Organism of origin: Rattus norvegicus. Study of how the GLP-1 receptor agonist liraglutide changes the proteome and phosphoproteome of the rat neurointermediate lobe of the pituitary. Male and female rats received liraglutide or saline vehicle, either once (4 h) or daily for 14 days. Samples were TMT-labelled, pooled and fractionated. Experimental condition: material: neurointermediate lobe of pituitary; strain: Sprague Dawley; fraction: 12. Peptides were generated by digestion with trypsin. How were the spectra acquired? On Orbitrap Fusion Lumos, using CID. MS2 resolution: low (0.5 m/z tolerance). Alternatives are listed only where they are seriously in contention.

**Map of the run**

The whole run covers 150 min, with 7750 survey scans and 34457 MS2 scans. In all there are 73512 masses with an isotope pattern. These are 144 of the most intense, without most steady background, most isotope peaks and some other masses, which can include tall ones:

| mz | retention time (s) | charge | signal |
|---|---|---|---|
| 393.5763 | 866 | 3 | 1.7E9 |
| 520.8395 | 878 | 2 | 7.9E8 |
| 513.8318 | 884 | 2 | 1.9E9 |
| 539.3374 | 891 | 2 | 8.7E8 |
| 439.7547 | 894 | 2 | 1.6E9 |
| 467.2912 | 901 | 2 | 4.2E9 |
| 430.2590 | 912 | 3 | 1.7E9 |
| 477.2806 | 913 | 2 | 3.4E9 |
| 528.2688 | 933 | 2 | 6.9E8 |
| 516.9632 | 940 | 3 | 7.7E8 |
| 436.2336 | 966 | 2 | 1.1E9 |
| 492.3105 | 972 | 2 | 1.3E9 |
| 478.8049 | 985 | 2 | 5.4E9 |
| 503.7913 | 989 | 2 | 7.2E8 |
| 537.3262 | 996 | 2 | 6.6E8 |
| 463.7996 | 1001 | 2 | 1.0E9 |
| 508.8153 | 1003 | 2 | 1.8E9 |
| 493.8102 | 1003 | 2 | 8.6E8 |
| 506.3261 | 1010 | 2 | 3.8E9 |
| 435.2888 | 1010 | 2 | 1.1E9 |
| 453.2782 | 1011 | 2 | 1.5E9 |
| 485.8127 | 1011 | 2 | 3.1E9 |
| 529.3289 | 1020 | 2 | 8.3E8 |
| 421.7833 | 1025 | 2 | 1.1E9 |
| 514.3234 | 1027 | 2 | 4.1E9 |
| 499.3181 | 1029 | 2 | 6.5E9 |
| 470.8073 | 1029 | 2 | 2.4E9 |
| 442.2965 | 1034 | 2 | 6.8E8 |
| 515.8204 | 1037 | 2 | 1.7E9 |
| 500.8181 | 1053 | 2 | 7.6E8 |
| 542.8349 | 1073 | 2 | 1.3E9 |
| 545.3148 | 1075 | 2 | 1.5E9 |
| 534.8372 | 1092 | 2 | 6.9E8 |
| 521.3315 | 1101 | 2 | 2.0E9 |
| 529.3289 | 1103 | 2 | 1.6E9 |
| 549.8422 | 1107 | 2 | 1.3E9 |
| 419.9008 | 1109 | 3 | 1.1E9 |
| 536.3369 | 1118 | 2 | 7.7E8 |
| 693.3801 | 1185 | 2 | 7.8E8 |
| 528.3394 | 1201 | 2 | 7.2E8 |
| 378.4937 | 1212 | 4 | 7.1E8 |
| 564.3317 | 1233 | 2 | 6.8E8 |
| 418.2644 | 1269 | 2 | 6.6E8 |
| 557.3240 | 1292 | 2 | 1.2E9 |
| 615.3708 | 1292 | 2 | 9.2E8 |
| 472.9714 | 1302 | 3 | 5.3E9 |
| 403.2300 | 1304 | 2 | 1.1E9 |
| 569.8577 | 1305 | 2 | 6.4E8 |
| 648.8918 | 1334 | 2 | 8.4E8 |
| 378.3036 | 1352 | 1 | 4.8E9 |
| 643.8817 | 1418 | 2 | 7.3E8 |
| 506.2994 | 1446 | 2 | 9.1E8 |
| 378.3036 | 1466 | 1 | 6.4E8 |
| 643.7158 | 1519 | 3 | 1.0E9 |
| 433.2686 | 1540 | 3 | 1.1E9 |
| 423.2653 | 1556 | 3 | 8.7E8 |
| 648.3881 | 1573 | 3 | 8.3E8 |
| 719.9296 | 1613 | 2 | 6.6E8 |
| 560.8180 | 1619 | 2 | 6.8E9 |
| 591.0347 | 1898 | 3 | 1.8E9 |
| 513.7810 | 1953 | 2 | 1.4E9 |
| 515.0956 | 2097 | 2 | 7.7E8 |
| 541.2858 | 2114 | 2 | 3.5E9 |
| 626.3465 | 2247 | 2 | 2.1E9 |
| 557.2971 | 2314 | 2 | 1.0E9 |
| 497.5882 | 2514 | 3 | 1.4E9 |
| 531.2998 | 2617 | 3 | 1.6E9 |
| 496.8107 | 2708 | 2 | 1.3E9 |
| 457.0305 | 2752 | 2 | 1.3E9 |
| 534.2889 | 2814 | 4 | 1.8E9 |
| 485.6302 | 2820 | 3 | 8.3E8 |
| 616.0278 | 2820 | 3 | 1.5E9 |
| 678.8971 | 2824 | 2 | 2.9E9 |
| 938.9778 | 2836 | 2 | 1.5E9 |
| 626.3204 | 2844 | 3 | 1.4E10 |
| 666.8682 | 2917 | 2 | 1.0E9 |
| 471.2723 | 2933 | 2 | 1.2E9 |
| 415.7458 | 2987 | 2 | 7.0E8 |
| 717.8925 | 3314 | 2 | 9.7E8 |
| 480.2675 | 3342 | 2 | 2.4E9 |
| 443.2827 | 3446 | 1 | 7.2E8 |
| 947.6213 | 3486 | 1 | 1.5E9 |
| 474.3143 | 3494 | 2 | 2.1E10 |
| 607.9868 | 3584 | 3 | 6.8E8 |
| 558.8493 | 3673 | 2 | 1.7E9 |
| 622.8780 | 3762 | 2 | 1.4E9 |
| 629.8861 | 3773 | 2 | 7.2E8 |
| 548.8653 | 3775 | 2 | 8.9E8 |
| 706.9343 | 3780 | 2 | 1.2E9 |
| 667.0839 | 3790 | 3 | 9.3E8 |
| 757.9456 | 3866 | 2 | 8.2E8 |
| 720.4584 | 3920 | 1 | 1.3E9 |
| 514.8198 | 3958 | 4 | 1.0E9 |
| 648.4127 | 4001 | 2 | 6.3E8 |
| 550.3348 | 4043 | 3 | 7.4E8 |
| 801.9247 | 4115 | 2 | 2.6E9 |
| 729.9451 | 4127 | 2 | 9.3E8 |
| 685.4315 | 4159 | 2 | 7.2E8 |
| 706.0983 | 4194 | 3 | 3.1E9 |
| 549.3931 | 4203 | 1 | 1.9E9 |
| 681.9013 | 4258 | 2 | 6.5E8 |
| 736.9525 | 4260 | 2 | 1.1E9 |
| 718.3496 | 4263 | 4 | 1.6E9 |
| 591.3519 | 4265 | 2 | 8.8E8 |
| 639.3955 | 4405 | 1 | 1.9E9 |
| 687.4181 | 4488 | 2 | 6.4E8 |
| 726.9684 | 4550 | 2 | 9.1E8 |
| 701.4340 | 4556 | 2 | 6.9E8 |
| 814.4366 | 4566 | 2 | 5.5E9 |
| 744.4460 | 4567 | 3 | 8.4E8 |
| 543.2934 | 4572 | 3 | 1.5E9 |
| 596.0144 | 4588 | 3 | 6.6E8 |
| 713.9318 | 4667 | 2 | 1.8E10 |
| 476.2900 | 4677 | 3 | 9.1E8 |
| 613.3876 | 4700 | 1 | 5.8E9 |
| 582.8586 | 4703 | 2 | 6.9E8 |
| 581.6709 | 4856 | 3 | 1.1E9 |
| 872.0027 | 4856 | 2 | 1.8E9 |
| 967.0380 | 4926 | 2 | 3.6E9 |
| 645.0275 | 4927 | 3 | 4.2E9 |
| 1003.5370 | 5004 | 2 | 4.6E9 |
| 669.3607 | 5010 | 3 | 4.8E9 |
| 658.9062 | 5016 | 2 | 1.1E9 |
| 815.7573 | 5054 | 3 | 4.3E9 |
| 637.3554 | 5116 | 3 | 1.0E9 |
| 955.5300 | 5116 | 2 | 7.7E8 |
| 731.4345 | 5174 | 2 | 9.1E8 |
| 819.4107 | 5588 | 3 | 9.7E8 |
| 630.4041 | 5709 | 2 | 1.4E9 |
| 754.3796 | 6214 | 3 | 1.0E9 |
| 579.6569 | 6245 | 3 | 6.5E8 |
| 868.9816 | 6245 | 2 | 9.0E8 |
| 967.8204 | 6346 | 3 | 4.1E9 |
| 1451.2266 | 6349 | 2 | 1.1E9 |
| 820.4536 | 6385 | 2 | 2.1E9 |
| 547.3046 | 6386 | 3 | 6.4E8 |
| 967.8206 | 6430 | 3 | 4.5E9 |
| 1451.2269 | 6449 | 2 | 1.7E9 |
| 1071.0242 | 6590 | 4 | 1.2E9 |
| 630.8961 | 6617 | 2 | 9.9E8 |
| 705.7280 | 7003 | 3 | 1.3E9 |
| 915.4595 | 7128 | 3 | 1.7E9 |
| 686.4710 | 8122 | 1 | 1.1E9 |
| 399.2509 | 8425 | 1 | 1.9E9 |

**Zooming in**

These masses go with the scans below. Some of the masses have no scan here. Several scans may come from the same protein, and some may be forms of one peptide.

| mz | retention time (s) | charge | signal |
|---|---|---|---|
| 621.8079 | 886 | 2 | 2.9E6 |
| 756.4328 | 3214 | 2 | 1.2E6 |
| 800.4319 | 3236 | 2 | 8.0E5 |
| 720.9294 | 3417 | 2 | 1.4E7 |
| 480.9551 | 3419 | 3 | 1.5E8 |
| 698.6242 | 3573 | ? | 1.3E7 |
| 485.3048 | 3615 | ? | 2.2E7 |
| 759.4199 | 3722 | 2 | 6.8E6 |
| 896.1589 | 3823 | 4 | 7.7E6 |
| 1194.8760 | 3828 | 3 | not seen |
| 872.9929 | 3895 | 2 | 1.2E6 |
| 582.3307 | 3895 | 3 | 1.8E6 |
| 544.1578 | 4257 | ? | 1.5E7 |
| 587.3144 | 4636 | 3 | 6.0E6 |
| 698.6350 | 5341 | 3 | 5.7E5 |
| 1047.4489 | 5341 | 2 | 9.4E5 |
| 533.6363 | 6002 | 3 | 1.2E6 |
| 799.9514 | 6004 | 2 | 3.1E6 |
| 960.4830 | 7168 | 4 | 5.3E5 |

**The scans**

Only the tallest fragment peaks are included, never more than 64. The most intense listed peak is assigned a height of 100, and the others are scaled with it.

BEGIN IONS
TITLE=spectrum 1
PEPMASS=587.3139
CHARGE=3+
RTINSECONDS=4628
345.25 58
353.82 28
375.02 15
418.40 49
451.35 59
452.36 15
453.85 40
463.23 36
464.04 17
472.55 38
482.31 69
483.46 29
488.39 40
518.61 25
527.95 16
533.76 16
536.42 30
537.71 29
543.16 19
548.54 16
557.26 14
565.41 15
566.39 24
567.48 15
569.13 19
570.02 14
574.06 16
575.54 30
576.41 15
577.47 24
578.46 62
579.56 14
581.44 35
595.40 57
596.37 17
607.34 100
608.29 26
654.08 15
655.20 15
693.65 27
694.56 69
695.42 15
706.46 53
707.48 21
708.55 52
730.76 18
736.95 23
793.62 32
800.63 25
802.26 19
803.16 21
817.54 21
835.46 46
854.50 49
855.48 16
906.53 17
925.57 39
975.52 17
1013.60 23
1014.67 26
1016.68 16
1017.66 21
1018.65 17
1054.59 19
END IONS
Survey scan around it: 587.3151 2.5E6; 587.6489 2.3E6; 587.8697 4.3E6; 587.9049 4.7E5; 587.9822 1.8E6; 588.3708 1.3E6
Assigned peaks: y3 +GLR (345.25) | y4 +H (482.31) | y5 +L (595.40) | y6 +V (694.56) | y7 +C(+57.02) (854.50) | y8 +A (925.57) | y8^2 (463.23) | y9 +E (1054.59) | y9^2 (527.95) | b2 +(+304.21)-C(+57.02)A (536.42) | b3 +A (607.34) | b4 +V (706.46) | b5 +E (835.46) | b6 +A (906.53) | b6^2 (453.85) | b7^2 +C(+57.02) (533.76) | b10^2 +VLH (708.55) | b11^2 +G (736.95) | b12^2 +L (793.62) | y10^2 or y5-18 (577.47) | precursor-18^3 (581.44) | y4 13C (483.46) | y5 13C (596.37) | b3 13C (608.29) | y6 13C (695.42) | b4 13C (707.48) | y7 13C (855.48)
Leading candidate: (+304.21)-C(+57.02)AAVEAC(+57.02)VLHGLR
How sure: 99%

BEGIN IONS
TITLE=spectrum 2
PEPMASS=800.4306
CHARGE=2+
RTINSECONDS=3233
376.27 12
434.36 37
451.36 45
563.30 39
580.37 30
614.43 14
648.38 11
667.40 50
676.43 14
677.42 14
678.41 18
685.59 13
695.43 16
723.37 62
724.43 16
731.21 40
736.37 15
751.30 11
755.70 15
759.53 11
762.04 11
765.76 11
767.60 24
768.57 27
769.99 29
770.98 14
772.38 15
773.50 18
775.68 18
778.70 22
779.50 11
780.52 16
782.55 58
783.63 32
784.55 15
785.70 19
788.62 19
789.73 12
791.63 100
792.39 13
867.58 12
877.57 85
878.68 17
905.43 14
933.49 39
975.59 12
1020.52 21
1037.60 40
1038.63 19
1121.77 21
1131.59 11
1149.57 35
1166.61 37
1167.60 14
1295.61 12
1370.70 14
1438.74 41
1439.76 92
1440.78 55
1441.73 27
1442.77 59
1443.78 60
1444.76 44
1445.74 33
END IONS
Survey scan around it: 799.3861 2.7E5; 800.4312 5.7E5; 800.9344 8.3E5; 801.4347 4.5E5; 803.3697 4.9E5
Assigned peaks: y1 +K(+304.21) (451.36) | y2 +E (580.37) | y3 +S (667.40) | y4 +L (780.52) | y5 +P (877.57) | y6 +C(+57.02) (1037.60) | y7 +E (1166.61) | b1 +(+304.21)-E (434.36) | b2 +E (563.30) | b3 +C(+57.02) (723.37) | b5 +PL (933.49) | b6 +S (1020.52) | b7 +E (1149.57) | b7-18 (1131.59) | a3 (695.43) | precursor-18^2 (791.63) | b3 13C (724.43) | y5 13C (878.68) | y6 13C (1038.63) | y7 13C (1167.60)
Leading candidate: (+304.21)-EEC(+57.02)PLSEK(+304.21)
How sure: 99%

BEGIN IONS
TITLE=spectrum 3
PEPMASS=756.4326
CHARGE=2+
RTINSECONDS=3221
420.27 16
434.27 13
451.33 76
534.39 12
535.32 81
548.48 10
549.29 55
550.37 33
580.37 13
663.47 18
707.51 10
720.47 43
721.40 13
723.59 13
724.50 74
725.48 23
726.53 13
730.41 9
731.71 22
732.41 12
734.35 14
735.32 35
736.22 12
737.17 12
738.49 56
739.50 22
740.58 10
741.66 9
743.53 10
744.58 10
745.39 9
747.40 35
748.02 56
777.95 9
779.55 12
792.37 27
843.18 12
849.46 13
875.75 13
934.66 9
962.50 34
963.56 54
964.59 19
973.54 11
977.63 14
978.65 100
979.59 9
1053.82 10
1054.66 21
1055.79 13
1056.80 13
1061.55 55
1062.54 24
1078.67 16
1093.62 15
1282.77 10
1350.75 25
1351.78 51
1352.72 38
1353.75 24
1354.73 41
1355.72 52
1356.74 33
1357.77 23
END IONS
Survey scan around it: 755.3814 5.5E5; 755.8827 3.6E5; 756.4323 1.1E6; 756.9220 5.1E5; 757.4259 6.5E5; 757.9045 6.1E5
Assigned peaks: y1 +K(+304.21) (451.33) | y3 +LV (663.47) | y4 +G (720.47) | y6 +NE (963.56) | y7 +D (1078.67) | b1 +(+304.21)-E (434.27) | b2 +D (549.29) | b4 +NE (792.37) | b6 +GL (962.50) | b7 +V (1061.55) | y5 or b5 (849.46) | precursor-18^2 (747.40) | y4 13C (721.40) | y6 13C (964.59) | b7 13C (1062.54)
Leading candidate: (+304.21)-EDNEGLVK(+304.21)
How sure: 99%

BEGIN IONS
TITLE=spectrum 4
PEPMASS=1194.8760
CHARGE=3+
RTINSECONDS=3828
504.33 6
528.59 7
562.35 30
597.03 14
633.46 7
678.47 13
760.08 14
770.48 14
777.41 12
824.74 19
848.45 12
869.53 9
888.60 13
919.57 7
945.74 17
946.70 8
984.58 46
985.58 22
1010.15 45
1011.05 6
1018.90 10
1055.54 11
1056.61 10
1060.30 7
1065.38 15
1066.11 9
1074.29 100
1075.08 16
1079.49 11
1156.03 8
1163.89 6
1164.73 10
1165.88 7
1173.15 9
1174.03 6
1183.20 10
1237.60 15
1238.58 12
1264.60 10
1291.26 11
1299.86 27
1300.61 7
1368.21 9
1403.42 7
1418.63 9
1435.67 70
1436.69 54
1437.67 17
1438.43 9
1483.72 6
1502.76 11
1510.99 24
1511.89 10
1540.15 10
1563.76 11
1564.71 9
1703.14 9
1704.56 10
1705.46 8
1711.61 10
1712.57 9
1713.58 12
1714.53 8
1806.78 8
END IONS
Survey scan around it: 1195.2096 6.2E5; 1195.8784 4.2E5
Assigned peaks: y5 (504.33) | y7 +C(+57.02)I (777.41) | y8 +A (848.45) | y9 +A (919.57) | y10 +C(+57.02) (1079.49) | y12 +GT (1237.60) | y14 +PT (1435.67) | y15 +Q (1563.76) | y17 +NE (1806.78) | y23^2 (1299.86) | y27^2 (1510.99) | b3 +(+304.21)-AAD (562.35) | b4 +A (633.46) | b5 +H (770.48) | b6 +V (869.53) | b7 +D (984.58) | b8 +A (1055.54) | b8^2 (528.59) | b9^2 +H (597.03) | b10^2 +Y (678.47) | b11^2 +Y (760.08) | b12^2 +E (824.74) | b14^2 +QN (945.74) | b15^2 +E (1010.15) | b16^2 +Q (1074.29) | b18^2 +PT (1173.15) | b23^2 (1403.42) | b25^2 +C(+57.02)I (1540.15) | b29^2 (1704.56) | y14-17 (1418.63) | b13^2 or b21^3 (888.60) | b7 13C (985.58) | y12 13C (1238.58) | y14 13C (1436.69) | y15 13C (1564.71)
Leading candidate: (+304.21)-AADAHVDAHYYEQNEQPTGTC(+57.02)AAC(+57.02)ITGGNR as its M+1 isotope
How sure: 40%
Also possible: (+304.21)-AADAHVDAHYYEQN(+0.98)EQPTGTC(+57.02)AAC(+57.02)ITGGNR, 30%; (+304.21)-AADAHVDAHYYEQ(+0.98)NEQPTGTC(+57.02)AAC(+57.02)ITGGNR, 10%; (+304.21)-AADAHVDAHYYEQNEQ(+0.98)PTGTC(+57.02)AAC(+57.02)ITGGNR, 10%

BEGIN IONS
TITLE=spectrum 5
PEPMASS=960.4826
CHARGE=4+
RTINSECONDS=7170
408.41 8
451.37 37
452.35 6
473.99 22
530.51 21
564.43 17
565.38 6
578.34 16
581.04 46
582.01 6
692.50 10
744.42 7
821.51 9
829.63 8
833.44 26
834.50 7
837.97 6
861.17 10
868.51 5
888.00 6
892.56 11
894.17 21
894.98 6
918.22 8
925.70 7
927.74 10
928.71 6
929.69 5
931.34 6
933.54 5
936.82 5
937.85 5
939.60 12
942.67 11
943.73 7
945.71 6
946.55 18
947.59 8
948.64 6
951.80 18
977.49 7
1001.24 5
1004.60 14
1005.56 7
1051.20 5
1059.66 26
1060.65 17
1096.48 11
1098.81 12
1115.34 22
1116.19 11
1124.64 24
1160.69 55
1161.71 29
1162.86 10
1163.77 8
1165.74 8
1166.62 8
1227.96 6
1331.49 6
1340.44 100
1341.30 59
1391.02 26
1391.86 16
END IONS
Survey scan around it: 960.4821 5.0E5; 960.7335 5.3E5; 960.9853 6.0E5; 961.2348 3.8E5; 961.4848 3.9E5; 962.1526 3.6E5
Assigned peaks: y1 +K(+304.21) (451.37) | y2 +L (564.43) | y3 +Q (692.50) | y4 +E (821.51) | y5 +A (892.56) | y13^2 (861.17) | y14^2 +E (925.70) | y17^2 +DC(+57.02)A (1098.81) | y21^2 (1340.44) | y22^2 +T (1391.02) | b3 +(+304.21)-ASD (578.34) | b6 +PSA (833.44) | b7 +L (946.55) | b7^2 (473.99) | b8 +L (1059.66) | b8^2 (530.51) | b9 +T (1160.69) | b9^2 (581.04) | b5-18 (744.42) | b17-18^2 (1051.20) | y1 13C (452.35) | y2 13C (565.38) | b6 13C (834.50) | b7 13C (947.59) | b8 13C (1060.65) | b9 13C (1161.71)
Leading candidate: (+304.21)-ASDPSALLTPQEEDC(+57.02)AEGDTEVDVIAEQLK(+304.21)
How sure: 99%

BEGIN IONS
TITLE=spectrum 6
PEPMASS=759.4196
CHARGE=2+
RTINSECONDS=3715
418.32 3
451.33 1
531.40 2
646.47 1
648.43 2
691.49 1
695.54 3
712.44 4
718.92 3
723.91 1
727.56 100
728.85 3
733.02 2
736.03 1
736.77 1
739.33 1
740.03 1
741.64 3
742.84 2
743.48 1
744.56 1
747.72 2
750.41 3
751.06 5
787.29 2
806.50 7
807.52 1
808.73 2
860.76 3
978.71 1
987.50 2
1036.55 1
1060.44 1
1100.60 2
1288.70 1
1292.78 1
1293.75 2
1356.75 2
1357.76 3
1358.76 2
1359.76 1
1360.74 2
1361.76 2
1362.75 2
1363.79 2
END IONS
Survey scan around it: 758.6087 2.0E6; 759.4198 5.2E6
Assigned peaks: y1 +K(+304.21) (451.33) | y3 +NM(+15.99) (712.44) | y6 +LC(+57.02)D (1100.60) | b1 +(+304.21)-L (418.32) | b2 +L (531.40) | b4 +C(+57.02)D (806.50) | y3-17 (695.54) | precursor-18^2 (750.41) | b4 13C (807.52)
Leading candidate: (+304.21)-LLC(+57.02)DNM(+15.99)K(+304.21)
How sure: 90%

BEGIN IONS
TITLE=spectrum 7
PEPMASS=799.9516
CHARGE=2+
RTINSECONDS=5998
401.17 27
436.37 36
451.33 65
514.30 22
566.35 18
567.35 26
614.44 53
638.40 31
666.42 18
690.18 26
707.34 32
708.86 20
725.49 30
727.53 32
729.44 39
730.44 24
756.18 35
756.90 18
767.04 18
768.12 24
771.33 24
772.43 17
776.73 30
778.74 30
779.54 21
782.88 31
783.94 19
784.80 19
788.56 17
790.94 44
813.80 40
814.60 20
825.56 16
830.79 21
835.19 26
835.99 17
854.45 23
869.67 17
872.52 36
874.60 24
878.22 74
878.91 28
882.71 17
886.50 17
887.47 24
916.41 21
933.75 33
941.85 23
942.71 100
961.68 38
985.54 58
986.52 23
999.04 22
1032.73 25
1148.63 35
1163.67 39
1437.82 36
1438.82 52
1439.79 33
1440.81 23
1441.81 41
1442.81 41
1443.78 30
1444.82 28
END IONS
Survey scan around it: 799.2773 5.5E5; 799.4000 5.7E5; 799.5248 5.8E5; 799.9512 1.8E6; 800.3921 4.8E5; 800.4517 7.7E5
Assigned peaks: y1 +K(+304.21) (451.33) | y2 +Y (614.44) | y3 +L (727.53) | y4 +F (874.60) | y5 +S (961.68) | y6 +A (1032.73) | y7 +M (1163.67) | b1 +(+304.21)-M (436.37) | b2 +M (567.35) | b3 +A (638.40) | b4 +S (725.49) | b5 +F (872.52) | b6 +L (985.54) | b7 +Y (1148.63) | b5-18 (854.45) | precursor-18^2 (790.94) | b6 13C (986.52)
Leading candidate: (+304.21)-MMASFLYK(+304.21)
How sure: 99%

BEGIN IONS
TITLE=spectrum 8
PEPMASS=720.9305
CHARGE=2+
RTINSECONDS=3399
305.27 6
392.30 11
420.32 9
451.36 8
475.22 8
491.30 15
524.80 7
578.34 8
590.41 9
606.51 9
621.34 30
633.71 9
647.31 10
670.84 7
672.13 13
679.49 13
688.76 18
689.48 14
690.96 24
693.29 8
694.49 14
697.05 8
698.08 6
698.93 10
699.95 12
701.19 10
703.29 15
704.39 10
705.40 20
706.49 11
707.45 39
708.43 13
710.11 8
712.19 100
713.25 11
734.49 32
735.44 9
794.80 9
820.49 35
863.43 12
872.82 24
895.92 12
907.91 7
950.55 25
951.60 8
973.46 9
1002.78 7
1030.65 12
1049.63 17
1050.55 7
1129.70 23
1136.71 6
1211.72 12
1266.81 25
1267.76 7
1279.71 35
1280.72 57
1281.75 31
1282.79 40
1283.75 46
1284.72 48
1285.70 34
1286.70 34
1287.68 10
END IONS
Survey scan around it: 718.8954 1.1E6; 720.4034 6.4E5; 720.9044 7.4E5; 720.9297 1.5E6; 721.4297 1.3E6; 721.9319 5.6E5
Assigned peaks: y5 (621.34) | y6 +L (734.49) | y7 +E (863.43) | y8 +S (950.55) | y9 +V (1049.63) | b1 +(+304.21)-S (392.30) | b2 +V (491.30) | b3 +S (578.34) | b4 +E (707.45) | b5 +L (820.49) | b7 +PI (1030.65) | b8 +V (1129.70) | b9 +H (1266.81) | b4-18 (689.48) | a4 (679.49) | a7 (1002.78) | precursor-18^2 (712.19) | b4 13C (708.43) | y6 13C (735.44) | y8 13C (951.60) | y9 13C (1050.55) | b9 13C (1267.76)
Leading candidate: (+304.21)-SVSELPIVHR
How sure: 99%

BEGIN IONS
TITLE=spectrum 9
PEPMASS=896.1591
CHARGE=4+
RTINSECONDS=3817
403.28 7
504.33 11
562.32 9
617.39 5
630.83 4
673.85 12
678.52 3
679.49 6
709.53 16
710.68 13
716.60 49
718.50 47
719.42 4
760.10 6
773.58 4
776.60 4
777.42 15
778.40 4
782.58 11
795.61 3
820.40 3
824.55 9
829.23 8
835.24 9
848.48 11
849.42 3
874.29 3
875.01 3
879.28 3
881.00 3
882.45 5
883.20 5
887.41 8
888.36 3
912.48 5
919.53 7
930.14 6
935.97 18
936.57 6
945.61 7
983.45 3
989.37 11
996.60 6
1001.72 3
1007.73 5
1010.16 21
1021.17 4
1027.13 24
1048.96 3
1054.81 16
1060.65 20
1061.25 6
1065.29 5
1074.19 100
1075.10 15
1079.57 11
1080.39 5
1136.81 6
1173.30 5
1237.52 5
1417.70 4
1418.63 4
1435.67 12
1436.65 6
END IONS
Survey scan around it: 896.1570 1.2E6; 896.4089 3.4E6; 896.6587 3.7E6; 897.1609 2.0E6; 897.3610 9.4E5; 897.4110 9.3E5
Assigned peaks: y4 (403.28) | y5 +T (504.33) | y6 +I (617.39) | y7 +C(+57.02) (777.42) | y8 +A (848.48) | y9 +A (919.53) | y10 +C(+57.02) (1079.57) | y12 +GT (1237.52) | y14 +PT (1435.67) | y14^2 (718.50) | y15^2 +Q (782.58) | b3 +(+304.21)-AAD (562.32) | b10^2 (678.52) | b11^2 +Y (760.10) | b12^2 +E (824.55) | b14^2 +QN (945.61) | b15^2 +E (1010.16) | b15^3 (673.85) | b16^2 +Q (1074.19) | b16^3 (716.60) | b18^2 +PT (1173.30) | b20^3 +GT (835.24) | b23^3 +C(+57.02)AA (935.97) | b24^3 +C(+57.02) (989.37) | b25^3 +I (1027.13) | b26^3 +T (1060.65) | y14-18 (1417.70) | y7 13C (778.40) | y8 13C (849.42) | y10 13C (1080.39) | y14 13C (1436.65)
Leading candidate: (+304.21)-AADAHVDAHYYEQNEQPTGTC(+57.02)AAC(+57.02)ITGGNR
How sure: 99%

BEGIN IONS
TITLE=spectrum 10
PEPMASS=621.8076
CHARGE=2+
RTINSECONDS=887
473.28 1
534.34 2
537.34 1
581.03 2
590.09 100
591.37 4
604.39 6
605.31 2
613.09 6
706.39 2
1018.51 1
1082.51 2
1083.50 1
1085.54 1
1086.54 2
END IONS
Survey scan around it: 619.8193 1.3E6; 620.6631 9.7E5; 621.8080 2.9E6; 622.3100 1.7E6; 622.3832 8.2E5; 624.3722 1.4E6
Assigned peaks: b4 (706.39) | precursor-18^2 (613.09)
Leading candidate: (+304.21)-NSAESAGM(+15.99)R
How sure: 60%

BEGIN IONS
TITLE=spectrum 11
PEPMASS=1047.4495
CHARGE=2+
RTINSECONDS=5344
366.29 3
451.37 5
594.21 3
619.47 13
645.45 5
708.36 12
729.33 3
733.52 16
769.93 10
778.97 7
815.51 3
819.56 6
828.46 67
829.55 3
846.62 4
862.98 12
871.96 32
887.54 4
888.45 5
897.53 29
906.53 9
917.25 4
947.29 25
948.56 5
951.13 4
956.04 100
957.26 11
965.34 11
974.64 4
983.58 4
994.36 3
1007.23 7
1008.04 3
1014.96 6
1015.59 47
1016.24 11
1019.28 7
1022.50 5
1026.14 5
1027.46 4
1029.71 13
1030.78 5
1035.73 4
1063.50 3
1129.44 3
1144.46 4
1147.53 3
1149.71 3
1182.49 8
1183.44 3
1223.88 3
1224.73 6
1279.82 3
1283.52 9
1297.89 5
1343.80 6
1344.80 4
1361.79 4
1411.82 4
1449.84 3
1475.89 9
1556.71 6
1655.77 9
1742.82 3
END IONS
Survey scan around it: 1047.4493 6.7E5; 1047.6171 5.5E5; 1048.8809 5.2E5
Assigned peaks: y11 (1129.44) | b2 +(+304.21)-EC(+57.02) (594.21) | b3 +N (708.36) | b5 +PC(+57.02) (965.34) | b6 +G (1022.50) | b7 +C(+57.02) (1182.49) | b8 +T (1283.52) | b11 +GSE (1556.71) | b12 +V (1655.77) | b13 +S (1742.82) | b5-18 (947.29) | b5-17 (948.56) | b7 13C (1183.44)
Leading candidate: (+304.21)-EC(+57.02)NPC(+57.02)GC(+57.02)TGSEVSSVF
How sure: 90%

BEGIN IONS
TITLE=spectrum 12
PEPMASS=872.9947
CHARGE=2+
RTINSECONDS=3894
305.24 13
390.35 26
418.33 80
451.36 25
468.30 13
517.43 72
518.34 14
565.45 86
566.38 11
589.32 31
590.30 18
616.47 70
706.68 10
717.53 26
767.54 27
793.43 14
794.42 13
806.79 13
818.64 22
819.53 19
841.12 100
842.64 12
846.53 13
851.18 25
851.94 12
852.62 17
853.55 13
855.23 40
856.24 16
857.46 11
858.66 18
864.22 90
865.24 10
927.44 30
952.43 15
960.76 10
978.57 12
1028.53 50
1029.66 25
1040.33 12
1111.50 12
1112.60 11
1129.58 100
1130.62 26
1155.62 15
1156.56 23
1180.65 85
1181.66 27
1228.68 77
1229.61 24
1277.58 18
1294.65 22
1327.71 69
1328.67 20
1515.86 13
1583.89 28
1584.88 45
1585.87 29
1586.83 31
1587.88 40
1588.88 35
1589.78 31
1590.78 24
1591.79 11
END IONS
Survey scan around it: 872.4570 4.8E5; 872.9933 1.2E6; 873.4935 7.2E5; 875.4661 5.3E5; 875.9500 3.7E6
Assigned peaks: y1 +K(+304.21) (451.36) | y4 +SDN (767.54) | y5 +C(+57.02) (927.44) | y6 +T (1028.53) | y7 +T (1129.58) | y8 +V (1228.68) | y9 +V (1327.71) | b1 +(+304.21)-L (418.33) | b2 +V (517.43) | b3 +V (616.47) | b4 +T (717.53) | b5 +T (818.64) | b6 +C(+57.02) (978.57) | b8 +SD (1180.65) | b9 +N (1294.65) | b9-17 (1277.58) | a1 (390.35) | y2 or y7^2 (565.45) | precursor-18^2 (864.22) | b2 13C (518.34) | y6 13C (1029.66) | y7 13C (1130.62) | b8 13C (1181.66) | y8 13C (1229.61) | y9 13C (1328.67)
Leading candidate: (+304.21)-LVVTTC(+57.02)SDNK(+304.21)
How sure: 99%

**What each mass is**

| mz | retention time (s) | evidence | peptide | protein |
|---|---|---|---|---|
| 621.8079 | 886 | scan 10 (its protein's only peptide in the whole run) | (+304.21)-NSAESAGM(+15.99)R (uncertain) | Xpnpep1, if the peptide is right (rests on one peptide) |
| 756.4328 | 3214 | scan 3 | (+304.21)-EDNEGLVK(+304.21) | Spag9 |
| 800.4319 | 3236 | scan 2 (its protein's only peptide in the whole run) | (+304.21)-EEC(+57.02)PLSEK(+304.21) | Dnaaf2 (rests on one peptide) |
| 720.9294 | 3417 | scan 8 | (+304.21)-SVSELPIVHR | Igg-2a |
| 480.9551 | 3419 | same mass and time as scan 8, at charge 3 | (+304.21)-SVSELPIVHR | Igg-2a |
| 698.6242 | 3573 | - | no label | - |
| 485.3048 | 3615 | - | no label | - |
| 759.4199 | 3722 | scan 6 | (+304.21)-LLC(+57.02)DNM(+15.99)K(+304.21) | Sgsm1 |
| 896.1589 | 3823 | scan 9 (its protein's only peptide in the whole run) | (+304.21)-AADAHVDAHYYEQNEQPTGTC(+57.02)AAC(+57.02)ITGGNR | Adk (rests on one peptide) |
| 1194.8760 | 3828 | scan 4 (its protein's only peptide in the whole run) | (+304.21)-AADAHVDAHYYEQNEQPTGTC(+57.02)AAC(+57.02)ITGGNR as its M+1 isotope (modification uncertain) | Adk (rests on one peptide) |
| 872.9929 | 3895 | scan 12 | (+304.21)-LVVTTC(+57.02)SDNK(+304.21) | Dmxl2 |
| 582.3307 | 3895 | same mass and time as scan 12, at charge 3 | (+304.21)-LVVTTC(+57.02)SDNK(+304.21) | Dmxl2 |
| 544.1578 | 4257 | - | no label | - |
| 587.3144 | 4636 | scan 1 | (+304.21)-C(+57.02)AAVEAC(+57.02)VLHGLR | Sgsm1 |
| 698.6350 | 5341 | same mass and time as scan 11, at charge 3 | (+304.21)-EC(+57.02)NPC(+57.02)GC(+57.02)TGSEVSSVF | Igg-2a |
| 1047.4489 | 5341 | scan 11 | (+304.21)-EC(+57.02)NPC(+57.02)GC(+57.02)TGSEVSSVF | Igg-2a |
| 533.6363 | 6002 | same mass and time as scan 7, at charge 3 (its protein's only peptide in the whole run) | (+304.21)-MMASFLYK(+304.21) | Serping1 (rests on one peptide) |
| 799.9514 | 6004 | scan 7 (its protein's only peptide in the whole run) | (+304.21)-MMASFLYK(+304.21) | Serping1 (rests on one peptide) |
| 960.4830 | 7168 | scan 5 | (+304.21)-ASDPSALLTPQEEDC(+57.02)AEGDTEVDVIAEQLK(+304.21) | Dmxl2 |

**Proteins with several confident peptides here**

- Scans 1 and 6: 2 peptides of Small G protein signaling modulator 1 (Sgsm1, A0A8I6A6E1). These scans cover residues 46-58 and 537-543 of its 1148 residues.
- Scans 5 and 12: 2 peptides of Dmx-like 2 (Dmxl2, F1M3W5). These scans cover residues 1016-1025 and 2011-2040 of its 3056 residues.
- Scans 8 and 11: 2 peptides of Ig gamma-2A chain C region (Igg-2a, P20760). These scans cover residues 101-116 and 177-186 of its 322 residues.